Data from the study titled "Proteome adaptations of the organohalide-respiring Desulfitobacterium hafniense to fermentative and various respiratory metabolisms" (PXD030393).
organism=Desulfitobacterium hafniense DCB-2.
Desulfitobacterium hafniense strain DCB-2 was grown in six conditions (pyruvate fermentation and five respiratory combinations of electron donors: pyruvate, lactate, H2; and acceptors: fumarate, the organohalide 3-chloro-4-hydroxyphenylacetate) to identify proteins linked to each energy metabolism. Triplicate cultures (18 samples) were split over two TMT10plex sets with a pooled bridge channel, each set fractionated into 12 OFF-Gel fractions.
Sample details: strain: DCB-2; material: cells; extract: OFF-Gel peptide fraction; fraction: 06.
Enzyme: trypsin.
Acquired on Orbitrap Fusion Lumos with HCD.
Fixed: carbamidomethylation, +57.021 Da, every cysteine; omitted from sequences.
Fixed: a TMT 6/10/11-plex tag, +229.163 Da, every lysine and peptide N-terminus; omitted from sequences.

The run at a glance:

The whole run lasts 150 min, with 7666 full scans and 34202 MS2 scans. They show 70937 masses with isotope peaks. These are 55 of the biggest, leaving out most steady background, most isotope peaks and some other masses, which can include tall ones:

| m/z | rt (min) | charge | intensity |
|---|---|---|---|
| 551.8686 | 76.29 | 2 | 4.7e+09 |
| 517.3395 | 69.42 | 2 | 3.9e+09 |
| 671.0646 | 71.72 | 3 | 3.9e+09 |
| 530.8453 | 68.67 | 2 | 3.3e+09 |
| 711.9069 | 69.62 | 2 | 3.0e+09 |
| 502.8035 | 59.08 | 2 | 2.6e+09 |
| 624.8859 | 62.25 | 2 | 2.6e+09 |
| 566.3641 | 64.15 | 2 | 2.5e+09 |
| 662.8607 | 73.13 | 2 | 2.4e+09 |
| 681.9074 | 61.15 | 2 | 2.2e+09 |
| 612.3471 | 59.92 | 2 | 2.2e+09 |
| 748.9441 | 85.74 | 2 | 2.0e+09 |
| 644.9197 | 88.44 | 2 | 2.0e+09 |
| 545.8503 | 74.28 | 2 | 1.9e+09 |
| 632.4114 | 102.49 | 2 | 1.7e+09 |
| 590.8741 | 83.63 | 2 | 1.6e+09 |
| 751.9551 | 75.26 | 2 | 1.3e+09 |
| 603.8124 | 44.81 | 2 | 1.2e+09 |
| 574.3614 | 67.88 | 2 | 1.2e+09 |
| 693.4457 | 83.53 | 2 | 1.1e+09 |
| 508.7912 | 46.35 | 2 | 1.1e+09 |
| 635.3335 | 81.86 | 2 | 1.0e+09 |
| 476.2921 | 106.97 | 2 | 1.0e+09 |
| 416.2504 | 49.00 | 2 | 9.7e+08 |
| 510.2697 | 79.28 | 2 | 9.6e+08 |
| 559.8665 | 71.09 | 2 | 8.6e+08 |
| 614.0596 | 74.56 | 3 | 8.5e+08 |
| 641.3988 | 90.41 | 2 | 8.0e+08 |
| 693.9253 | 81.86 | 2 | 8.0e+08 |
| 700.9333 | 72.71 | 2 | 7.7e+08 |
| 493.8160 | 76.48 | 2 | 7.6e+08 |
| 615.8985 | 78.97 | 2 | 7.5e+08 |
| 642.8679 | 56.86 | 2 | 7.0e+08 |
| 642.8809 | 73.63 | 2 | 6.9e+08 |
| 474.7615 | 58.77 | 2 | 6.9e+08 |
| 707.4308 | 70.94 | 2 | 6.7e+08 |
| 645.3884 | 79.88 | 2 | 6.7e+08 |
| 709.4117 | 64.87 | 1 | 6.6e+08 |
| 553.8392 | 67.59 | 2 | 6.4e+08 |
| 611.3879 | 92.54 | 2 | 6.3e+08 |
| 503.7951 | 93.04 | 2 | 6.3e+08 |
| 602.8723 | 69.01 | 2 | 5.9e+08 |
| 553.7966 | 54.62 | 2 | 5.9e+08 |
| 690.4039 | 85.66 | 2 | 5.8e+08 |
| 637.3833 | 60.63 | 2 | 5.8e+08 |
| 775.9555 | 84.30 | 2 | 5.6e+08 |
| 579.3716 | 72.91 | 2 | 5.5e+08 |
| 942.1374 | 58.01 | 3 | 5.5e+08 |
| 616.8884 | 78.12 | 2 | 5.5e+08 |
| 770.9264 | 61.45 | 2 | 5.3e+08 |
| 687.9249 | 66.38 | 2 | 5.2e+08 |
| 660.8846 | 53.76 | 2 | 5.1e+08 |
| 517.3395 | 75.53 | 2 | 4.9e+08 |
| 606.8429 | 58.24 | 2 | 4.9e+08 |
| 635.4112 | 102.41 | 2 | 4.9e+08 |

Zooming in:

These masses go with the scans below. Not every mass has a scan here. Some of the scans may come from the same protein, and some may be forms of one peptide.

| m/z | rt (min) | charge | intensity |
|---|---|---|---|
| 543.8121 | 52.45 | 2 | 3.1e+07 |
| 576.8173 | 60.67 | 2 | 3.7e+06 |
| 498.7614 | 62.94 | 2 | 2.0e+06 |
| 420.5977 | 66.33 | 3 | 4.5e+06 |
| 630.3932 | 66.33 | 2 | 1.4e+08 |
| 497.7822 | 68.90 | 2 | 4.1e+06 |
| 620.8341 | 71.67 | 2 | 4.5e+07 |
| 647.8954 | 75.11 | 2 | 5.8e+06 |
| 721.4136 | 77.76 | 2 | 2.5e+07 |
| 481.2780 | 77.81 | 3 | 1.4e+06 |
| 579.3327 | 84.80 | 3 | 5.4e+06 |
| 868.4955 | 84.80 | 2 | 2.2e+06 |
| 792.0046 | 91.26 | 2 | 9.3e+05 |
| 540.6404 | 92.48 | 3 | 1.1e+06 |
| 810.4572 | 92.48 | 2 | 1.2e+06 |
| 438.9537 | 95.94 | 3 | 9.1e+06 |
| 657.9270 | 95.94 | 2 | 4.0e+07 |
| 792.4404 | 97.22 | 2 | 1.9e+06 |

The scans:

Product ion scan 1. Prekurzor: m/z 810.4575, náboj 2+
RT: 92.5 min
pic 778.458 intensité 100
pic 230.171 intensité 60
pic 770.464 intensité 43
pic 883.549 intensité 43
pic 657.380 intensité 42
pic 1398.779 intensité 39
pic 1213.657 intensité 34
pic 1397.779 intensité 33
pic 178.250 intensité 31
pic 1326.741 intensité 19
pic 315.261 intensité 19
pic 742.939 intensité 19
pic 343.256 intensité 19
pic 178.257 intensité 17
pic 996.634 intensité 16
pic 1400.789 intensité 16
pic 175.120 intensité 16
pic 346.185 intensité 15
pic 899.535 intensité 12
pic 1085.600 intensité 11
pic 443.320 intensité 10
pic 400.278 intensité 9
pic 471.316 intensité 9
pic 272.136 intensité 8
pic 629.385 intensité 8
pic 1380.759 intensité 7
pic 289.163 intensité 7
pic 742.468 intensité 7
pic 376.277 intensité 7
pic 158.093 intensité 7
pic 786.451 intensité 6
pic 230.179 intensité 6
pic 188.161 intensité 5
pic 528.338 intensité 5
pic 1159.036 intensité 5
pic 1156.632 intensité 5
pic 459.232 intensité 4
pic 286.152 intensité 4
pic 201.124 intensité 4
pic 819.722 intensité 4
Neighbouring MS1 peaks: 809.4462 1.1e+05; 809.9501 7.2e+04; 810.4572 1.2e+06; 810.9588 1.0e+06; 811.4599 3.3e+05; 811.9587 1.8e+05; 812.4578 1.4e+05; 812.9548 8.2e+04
Peaks accounted for:
175.120: y1 +R
289.163: y2 +N
343.256: b1 +L
400.278: b2 +G
471.316: b3 +A
528.338: b4 +G
657.380: b5 +E
770.464: b6 +I
883.549: b7 +L
996.634: b8 +L
158.093: y1-NH3
272.136: y2-NH3
459.232: y4-CH4SO
786.451: y7-CH4SO
899.535: y8-CH4SO
1085.600: y10-CH4SO
1156.632: y11-CH4SO
1213.657: y12-CH4SO
315.261: a1
443.320: a3
629.385: a5
742.468: a6
778.458: precursor-CH4SO(2+)
230.171: whole tag
Best hit: LGAGEILLTSM[+15.9949]NR, probability 99%
Source protein: Imidazole glycerol phosphate synthase subunit HisF (hisF, B8FP24)

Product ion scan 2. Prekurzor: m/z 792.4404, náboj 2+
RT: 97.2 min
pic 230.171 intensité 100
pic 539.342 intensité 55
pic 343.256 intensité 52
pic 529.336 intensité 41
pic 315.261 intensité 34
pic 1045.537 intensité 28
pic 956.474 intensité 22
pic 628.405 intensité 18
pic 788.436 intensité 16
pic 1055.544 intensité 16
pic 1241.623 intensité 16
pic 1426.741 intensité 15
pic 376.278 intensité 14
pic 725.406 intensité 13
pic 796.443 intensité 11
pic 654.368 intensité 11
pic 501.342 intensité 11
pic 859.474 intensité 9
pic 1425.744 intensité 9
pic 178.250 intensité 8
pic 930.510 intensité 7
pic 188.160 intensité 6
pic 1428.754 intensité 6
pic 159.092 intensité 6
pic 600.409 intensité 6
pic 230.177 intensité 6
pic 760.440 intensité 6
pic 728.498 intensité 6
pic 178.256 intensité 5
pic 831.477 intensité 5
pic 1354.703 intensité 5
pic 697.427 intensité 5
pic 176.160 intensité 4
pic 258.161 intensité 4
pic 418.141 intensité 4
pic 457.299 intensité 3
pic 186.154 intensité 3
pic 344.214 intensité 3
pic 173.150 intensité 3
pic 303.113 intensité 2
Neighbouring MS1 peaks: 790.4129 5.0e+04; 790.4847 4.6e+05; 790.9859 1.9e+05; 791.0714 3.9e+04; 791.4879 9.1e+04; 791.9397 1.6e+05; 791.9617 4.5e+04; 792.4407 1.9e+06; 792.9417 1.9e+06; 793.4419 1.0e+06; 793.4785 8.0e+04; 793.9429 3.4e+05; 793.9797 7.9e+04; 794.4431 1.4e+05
Peaks accounted for:
376.278: y1 +K
539.342: y2 +Y
654.368: y3 +D
725.406: y4 +A
796.443: y5 +A
956.474: y6 +C
1055.544: y7 +V
1241.623: y8 +W
343.256: b1 +L
529.336: b2 +W
628.405: b3 +V
788.436: b4 +C
859.474: b5 +A
930.510: b6 +A
1045.537: b7 +D
315.261: a1
501.342: a2
600.409: a3
760.440: a4
831.477: a5
303.113: int(CAA)
418.141: int(CAAD)
159.092: W immonium
230.171: whole tag
Best hit: LWVCAADYK, probability 99%
Source protein: Isoleucine--tRNA ligase (ileS, B8FT35)

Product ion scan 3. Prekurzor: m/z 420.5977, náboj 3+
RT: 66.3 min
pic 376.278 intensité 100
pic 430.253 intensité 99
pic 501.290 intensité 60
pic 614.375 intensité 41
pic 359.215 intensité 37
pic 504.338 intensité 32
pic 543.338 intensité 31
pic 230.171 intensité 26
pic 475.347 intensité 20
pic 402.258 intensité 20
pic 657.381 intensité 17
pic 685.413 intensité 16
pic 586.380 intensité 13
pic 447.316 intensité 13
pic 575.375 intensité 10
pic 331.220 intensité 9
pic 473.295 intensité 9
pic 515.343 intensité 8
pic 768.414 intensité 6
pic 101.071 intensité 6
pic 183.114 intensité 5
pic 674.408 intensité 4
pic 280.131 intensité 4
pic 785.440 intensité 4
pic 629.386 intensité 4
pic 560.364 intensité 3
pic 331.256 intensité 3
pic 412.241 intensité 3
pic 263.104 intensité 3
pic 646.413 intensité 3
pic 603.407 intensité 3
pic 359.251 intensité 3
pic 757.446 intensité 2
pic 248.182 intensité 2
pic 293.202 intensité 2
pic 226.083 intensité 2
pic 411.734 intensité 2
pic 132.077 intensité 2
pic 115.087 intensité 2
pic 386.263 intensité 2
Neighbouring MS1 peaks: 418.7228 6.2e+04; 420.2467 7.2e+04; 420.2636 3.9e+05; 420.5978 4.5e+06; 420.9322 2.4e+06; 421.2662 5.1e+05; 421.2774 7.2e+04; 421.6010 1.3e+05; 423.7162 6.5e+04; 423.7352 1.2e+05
Peaks accounted for:
376.278: y1 +K
447.316: y2 +A
504.338: y3 +G
575.375: y4 +A
646.413: y5 +A
359.215: b1 +E
430.253: b2 +A
501.290: b3 +A
614.375: b4 +L
685.413: b5 +A
359.251: y1-NH3
629.386: y5-NH3
412.241: b2-H2O
331.220: a1
402.258: a2
473.295: a3
586.380: a4
230.171: whole tag
Best hit: EAALAAGAK, probability 95%; EALNQVK, probability 5%
The evidence is split between these peptides.
Source protein: Cell shape-determining protein MreB (mreB, B8FVF4)

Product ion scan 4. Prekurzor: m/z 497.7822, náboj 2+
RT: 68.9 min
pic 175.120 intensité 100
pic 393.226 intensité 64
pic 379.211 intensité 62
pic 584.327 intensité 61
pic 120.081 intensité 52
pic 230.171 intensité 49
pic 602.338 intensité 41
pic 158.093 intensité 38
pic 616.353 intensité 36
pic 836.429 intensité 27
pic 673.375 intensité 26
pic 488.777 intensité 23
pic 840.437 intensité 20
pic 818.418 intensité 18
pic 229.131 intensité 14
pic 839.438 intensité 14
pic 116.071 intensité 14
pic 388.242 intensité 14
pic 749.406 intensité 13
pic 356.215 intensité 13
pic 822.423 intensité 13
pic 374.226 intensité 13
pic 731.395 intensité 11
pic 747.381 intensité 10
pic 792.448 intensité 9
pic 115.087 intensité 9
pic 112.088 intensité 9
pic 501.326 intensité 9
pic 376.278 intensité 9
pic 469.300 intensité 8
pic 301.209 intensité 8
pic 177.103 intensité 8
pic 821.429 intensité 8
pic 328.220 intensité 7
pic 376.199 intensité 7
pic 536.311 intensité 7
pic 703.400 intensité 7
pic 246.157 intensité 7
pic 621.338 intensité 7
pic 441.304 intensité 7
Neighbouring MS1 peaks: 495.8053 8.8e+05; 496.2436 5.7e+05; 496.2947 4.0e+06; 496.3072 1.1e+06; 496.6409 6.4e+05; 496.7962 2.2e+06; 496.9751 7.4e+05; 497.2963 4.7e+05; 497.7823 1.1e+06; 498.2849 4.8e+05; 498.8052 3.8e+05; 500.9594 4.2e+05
Peaks accounted for:
175.120: y1 +R
379.211: y3 +GF
301.209: b1 +A
388.242: b2 +S
501.326: b3 +I
616.353: b4 +D
673.375: b5 +G
158.093: y1-NH3
488.777: precursor-H2O(2+)
112.088: R-NH3 immonium
120.081: F immonium
230.171: whole tag
Best hit: ASIDGFR, probability 98%
Source protein: Isoleucine--tRNA ligase (ileS, B8FT35)

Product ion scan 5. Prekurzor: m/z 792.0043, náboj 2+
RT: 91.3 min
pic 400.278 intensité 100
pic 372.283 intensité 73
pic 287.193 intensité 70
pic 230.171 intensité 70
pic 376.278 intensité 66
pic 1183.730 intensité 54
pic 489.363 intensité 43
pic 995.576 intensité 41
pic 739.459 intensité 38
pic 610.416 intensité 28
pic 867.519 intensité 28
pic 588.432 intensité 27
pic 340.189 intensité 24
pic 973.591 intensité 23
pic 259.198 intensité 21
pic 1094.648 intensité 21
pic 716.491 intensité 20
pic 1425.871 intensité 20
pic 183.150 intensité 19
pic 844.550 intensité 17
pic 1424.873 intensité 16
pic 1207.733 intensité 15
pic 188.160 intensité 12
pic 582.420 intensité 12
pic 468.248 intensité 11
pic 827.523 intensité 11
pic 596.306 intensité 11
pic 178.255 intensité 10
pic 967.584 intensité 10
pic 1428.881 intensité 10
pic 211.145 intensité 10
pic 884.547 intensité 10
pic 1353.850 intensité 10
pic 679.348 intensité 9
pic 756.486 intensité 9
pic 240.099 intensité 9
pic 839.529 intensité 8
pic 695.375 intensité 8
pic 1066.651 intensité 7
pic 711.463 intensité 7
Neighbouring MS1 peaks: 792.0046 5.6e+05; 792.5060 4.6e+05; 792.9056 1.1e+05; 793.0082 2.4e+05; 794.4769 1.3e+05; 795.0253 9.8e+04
Peaks accounted for:
376.278: y1 +K
489.363: y2 +I
588.432: y3 +V
716.491: y4 +Q
844.550: y5 +Q
973.591: y6 +E
1183.730: y8 +PI
287.193: b1 +G
400.278: b2 +L
610.416: b4 +PI
739.459: b5 +E
867.519: b6 +Q
995.576: b7 +Q
1094.648: b8 +V
1207.733: b9 +I
827.523: y5-NH3
259.198: a1
372.283: a2
582.420: a4
711.463: a5
839.529: a6
967.584: a7
1066.651: a8
183.150: int(LP-CO)
211.145: int(LP)
340.189: int(PIE)
468.248: int(PIEQ)
596.306: int(PIEQQ)
695.375: int(PIEQQV)
230.171: whole tag
Best hit: GLPIEQQVIK, probability 99%
Source protein: Isoleucine--tRNA ligase (ileS, B8FT35)

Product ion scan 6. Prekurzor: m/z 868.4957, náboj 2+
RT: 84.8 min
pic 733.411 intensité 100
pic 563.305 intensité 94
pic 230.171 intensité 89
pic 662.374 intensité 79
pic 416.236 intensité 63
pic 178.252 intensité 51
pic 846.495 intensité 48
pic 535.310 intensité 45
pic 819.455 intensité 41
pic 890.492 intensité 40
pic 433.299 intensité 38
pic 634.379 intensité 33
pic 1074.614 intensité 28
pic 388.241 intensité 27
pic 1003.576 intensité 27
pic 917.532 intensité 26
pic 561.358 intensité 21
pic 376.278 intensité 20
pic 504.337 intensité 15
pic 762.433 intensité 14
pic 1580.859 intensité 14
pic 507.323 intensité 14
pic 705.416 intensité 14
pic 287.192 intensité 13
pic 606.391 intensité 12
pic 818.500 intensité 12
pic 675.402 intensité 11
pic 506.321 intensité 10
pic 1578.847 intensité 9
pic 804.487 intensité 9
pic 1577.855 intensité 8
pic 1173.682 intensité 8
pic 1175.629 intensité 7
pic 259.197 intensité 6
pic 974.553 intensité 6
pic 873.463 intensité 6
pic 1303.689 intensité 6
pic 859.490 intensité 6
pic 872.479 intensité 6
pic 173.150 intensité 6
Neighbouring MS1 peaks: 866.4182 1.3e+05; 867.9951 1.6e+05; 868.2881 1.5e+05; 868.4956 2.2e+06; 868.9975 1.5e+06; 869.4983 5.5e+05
Peaks accounted for:
376.278: y1 +K
433.299: y2 +G
504.337: y3 +A
561.358: y4 +G
675.402: y5 +N
762.433: y6 +S
819.455: y7 +G
890.492: y8 +A
1003.576: y9 +L
1074.614: y10 +A
1173.682: y11 +V
287.192: b1 +G
416.236: b2 +E
563.305: b3 +F
662.374: b4 +V
733.411: b5 +A
846.495: b6 +L
917.532: b7 +A
974.553: b8 +G
1175.629: b10 +SN
1303.689: b12 +GA
872.479: y8-H2O
873.463: y8-NH3
259.197: a1
388.241: a2
535.310: a3
634.379: a4
705.416: a5
818.500: a6
859.490: precursor-H2O(2+)
230.171: whole tag
Best hit: GEFVALAGSNGAGK, probability 99%
Source protein: ABC transporter related (Dhaf_3888, B8FSB6)

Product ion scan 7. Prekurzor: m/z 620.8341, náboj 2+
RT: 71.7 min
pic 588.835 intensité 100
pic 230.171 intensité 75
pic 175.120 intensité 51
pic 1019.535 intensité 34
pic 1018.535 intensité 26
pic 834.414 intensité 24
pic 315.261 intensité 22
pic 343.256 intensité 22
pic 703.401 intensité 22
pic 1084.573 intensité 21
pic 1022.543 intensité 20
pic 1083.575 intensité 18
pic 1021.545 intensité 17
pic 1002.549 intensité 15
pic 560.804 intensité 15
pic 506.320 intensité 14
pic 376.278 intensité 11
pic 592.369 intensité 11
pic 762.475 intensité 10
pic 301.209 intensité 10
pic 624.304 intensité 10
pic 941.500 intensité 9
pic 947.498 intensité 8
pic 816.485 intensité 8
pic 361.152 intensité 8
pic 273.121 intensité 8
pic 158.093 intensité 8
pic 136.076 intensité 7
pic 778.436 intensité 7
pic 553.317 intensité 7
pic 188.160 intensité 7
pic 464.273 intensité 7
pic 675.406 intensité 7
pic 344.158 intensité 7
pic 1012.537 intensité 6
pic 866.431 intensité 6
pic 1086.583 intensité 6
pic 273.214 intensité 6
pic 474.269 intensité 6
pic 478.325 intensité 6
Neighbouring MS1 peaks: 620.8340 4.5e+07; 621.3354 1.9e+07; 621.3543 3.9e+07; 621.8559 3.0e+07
Peaks accounted for:
175.120: y1 +R
474.269: y4 +IAD
343.256: b1 +I
506.320: b2 +Y
158.093: y1-NH3
273.121: y2-NH3
344.158: y3-NH3
834.414: y7-CH4SO
703.401: b4-CH4SO
816.485: b5-CH4SO
1002.549: b7-CH4SO
315.261: a1
478.325: a2
592.369: a3
588.835: precursor-CH4SO(2+)
136.076: Y immonium
230.171: whole tag
Best hit: IYNM[+15.9949]IADR, probability 75%
Source protein: Isoleucine--tRNA ligase (ileS, B8FT35), if the peptide is right

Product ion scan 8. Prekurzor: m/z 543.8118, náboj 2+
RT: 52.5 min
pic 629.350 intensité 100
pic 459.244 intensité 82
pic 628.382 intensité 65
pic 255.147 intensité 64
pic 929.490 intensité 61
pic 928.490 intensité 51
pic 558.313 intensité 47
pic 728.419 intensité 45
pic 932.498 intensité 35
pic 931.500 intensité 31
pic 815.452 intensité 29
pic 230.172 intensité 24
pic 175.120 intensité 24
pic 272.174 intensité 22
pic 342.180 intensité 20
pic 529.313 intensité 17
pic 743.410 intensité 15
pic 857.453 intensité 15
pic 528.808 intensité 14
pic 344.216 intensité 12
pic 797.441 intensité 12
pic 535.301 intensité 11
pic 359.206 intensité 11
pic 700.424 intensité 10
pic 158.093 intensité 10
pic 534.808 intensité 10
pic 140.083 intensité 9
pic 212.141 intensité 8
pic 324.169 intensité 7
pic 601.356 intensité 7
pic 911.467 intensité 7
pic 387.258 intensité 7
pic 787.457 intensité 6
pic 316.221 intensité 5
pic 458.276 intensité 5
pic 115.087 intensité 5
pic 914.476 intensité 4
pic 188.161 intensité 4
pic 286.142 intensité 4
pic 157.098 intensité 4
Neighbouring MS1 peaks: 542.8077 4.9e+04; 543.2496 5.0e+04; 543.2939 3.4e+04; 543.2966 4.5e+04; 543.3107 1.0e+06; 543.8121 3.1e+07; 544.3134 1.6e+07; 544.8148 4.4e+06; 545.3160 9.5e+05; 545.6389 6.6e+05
Peaks accounted for:
175.120: y1 +R
272.174: y2 +P
359.206: y3 +S
458.276: y4 +V
529.313: y5 +A
628.382: y6 +V
743.410: y7 +D
344.216: b1 +N
459.244: b2 +D
558.313: b3 +V
629.350: b4 +A
728.419: b5 +V
815.452: b6 +S
158.093: y1-NH3
255.147: y2-NH3
342.180: y3-NH3
797.441: b6-H2O
316.221: a1
601.356: a4
700.424: a5
787.457: a6
534.808: precursor-H2O(2+)
535.301: precursor-NH3(2+)
286.142: int(DVA)
230.172: whole tag
Best hit: NDVAVSPR, probability 99%
Source protein: Isoleucine--tRNA ligase (ileS, B8FT35)

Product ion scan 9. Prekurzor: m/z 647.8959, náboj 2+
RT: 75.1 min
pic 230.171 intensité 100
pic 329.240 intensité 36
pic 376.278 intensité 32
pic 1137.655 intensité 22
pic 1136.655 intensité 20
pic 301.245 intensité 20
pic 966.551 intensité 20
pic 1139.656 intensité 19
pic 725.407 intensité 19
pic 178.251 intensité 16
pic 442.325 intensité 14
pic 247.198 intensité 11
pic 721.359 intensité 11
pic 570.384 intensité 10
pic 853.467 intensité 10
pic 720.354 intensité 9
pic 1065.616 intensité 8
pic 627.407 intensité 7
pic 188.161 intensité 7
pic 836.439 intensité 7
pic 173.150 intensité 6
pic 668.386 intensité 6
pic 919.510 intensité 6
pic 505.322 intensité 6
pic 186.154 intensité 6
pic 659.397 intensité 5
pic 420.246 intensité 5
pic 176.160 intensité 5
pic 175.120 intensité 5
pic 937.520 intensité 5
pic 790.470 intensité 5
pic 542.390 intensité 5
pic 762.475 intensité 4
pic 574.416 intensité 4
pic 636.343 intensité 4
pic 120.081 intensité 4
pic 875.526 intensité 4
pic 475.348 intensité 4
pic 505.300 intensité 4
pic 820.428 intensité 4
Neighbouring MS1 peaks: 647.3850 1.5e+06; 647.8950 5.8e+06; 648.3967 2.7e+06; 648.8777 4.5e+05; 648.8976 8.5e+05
Peaks accounted for:
376.278: y1 +K
505.322: y2 +E
668.386: y3 +Y
725.407: y4 +G
853.467: y5 +Q
966.551: y6 +L
329.240: b1 +V
442.325: b2 +L
570.384: b3 +Q
627.407: b4 +G
790.470: b5 +Y
919.510: b6 +E
836.439: y5-NH3
301.245: a1
542.390: a3
762.475: a5
230.171: whole tag
Best hit: VLQGYEK, probability 99%
Source protein: Isoleucine--tRNA ligase (ileS, B8FT35)

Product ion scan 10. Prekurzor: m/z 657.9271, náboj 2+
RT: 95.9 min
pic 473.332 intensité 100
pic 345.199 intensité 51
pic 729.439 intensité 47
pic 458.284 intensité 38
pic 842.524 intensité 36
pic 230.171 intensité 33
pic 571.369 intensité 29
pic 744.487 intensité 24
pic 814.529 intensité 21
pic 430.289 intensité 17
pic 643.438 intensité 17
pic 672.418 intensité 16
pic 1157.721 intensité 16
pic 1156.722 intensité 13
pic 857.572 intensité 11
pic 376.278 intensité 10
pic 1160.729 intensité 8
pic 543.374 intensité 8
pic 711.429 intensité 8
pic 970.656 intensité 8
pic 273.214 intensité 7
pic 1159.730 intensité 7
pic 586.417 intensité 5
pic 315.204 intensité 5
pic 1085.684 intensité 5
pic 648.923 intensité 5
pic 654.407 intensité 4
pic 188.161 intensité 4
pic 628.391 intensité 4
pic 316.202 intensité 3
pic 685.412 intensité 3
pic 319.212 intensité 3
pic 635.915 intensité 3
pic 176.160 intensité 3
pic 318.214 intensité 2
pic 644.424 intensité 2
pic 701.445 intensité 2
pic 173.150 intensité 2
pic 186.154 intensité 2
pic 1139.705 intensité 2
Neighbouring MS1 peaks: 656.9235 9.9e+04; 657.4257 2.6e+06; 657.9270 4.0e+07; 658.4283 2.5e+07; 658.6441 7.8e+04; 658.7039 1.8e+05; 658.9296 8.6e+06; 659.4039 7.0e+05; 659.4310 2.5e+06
Peaks accounted for:
376.278: y1 +K
473.332: y2 +P
586.417: y3 +L
643.438: y4 +G
744.487: y5 +T
857.572: y6 +L
970.656: y7 +L
345.199: b1 +D
458.284: b2 +L
571.369: b3 +L
672.418: b4 +T
729.439: b5 +G
842.524: b6 +L
654.407: b4-H2O
711.429: b5-H2O
430.289: a2
543.374: a3
644.424: a4
701.445: a5
814.529: a6
648.923: precursor-H2O(2+)
230.171: whole tag
Best hit: DLLTGLPK, probability 99%
Source protein: Cell shape-determining protein MreB (mreB, B8FVF4)

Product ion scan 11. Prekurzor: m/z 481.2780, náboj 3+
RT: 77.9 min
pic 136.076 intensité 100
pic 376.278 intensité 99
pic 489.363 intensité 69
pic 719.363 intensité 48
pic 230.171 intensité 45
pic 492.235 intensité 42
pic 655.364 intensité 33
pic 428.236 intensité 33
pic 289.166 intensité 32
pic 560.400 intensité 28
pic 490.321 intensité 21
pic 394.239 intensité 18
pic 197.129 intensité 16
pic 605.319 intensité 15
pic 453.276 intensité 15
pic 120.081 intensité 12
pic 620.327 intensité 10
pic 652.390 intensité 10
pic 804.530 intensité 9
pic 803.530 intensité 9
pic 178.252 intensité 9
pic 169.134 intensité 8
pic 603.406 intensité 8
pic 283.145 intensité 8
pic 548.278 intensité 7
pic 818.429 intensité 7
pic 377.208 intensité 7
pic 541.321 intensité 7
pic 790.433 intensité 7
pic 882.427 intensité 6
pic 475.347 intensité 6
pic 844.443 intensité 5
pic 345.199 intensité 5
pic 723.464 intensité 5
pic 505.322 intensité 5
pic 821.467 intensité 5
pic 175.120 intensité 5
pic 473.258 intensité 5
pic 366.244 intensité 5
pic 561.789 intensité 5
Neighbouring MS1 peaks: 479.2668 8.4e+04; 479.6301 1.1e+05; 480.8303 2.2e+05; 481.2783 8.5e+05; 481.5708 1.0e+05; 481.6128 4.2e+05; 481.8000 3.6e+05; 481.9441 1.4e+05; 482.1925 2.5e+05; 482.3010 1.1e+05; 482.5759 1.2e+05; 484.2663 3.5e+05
Peaks accounted for:
376.278: y1 +K
489.363: y2 +I
560.400: y3 +A
723.464: y4 +Y
377.208: b1 +M[+15.9949]
492.235: b2 +D
605.319: b3 +I
719.363: b4 +N
882.427: b5 +Y
428.236: b2-CH4SO
541.321: b3-CH4SO
655.364: b4-CH4SO
818.429: b5-CH4SO
136.076: Y immonium
230.171: whole tag
Best hit: M[+15.9949]DINYAIK, probability 99%
Source protein: Uncharacterized protein (Dhaf_0245, B8G0P4)

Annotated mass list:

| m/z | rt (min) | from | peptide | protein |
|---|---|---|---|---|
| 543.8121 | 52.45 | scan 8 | NDVAVSPR | ileS |
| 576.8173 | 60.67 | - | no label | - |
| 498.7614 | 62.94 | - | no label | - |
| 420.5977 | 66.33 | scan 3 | EAALAAGAK | mreB |
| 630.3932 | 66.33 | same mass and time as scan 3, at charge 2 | EAALAAGAK | mreB |
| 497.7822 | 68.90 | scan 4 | ASIDGFR | ileS |
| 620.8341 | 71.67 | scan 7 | IYNM[+15.9949]IADR (uncertain) | ileS, if the peptide is right |
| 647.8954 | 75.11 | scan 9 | VLQGYEK | ileS |
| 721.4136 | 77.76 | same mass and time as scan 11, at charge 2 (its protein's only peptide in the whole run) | M[+15.9949]DINYAIK | Uncharacterized protein (B8G0P4) (rests on one peptide) |
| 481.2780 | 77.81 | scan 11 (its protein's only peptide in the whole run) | M[+15.9949]DINYAIK | Uncharacterized protein (B8G0P4) (rests on one peptide) |
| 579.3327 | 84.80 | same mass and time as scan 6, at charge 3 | GEFVALAGSNGAGK | ABC transporter related (B8FSB6) |
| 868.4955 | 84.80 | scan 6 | GEFVALAGSNGAGK | ABC transporter related (B8FSB6) |
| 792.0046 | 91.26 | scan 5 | GLPIEQQVIK | ileS |
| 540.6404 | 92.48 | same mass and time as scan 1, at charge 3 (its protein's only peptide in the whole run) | LGAGEILLTSM[+15.9949]NR | hisF (rests on one peptide) |
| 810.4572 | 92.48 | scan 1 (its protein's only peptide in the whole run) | LGAGEILLTSM[+15.9949]NR | hisF (rests on one peptide) |
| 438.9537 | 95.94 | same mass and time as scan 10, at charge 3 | DLLTGLPK | mreB |
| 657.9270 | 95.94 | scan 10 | DLLTGLPK | mreB |
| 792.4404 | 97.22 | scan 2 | LWVCAADYK | ileS |

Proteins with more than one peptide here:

- Scans 2, 4, 5, 8 and 9: 5 peptides of Isoleucine--tRNA ligase (ileS, B8FT35). These scans cover residues 98-107, 413-419, 619-635 and 691-697 of its 922 residues. Scan 7 may belong here too.
- Scans 3 and 10: 2 peptides of Cell shape-determining protein MreB (mreB, B8FVF4). These scans cover residues 118-126 and 230-237 of its 338 residues.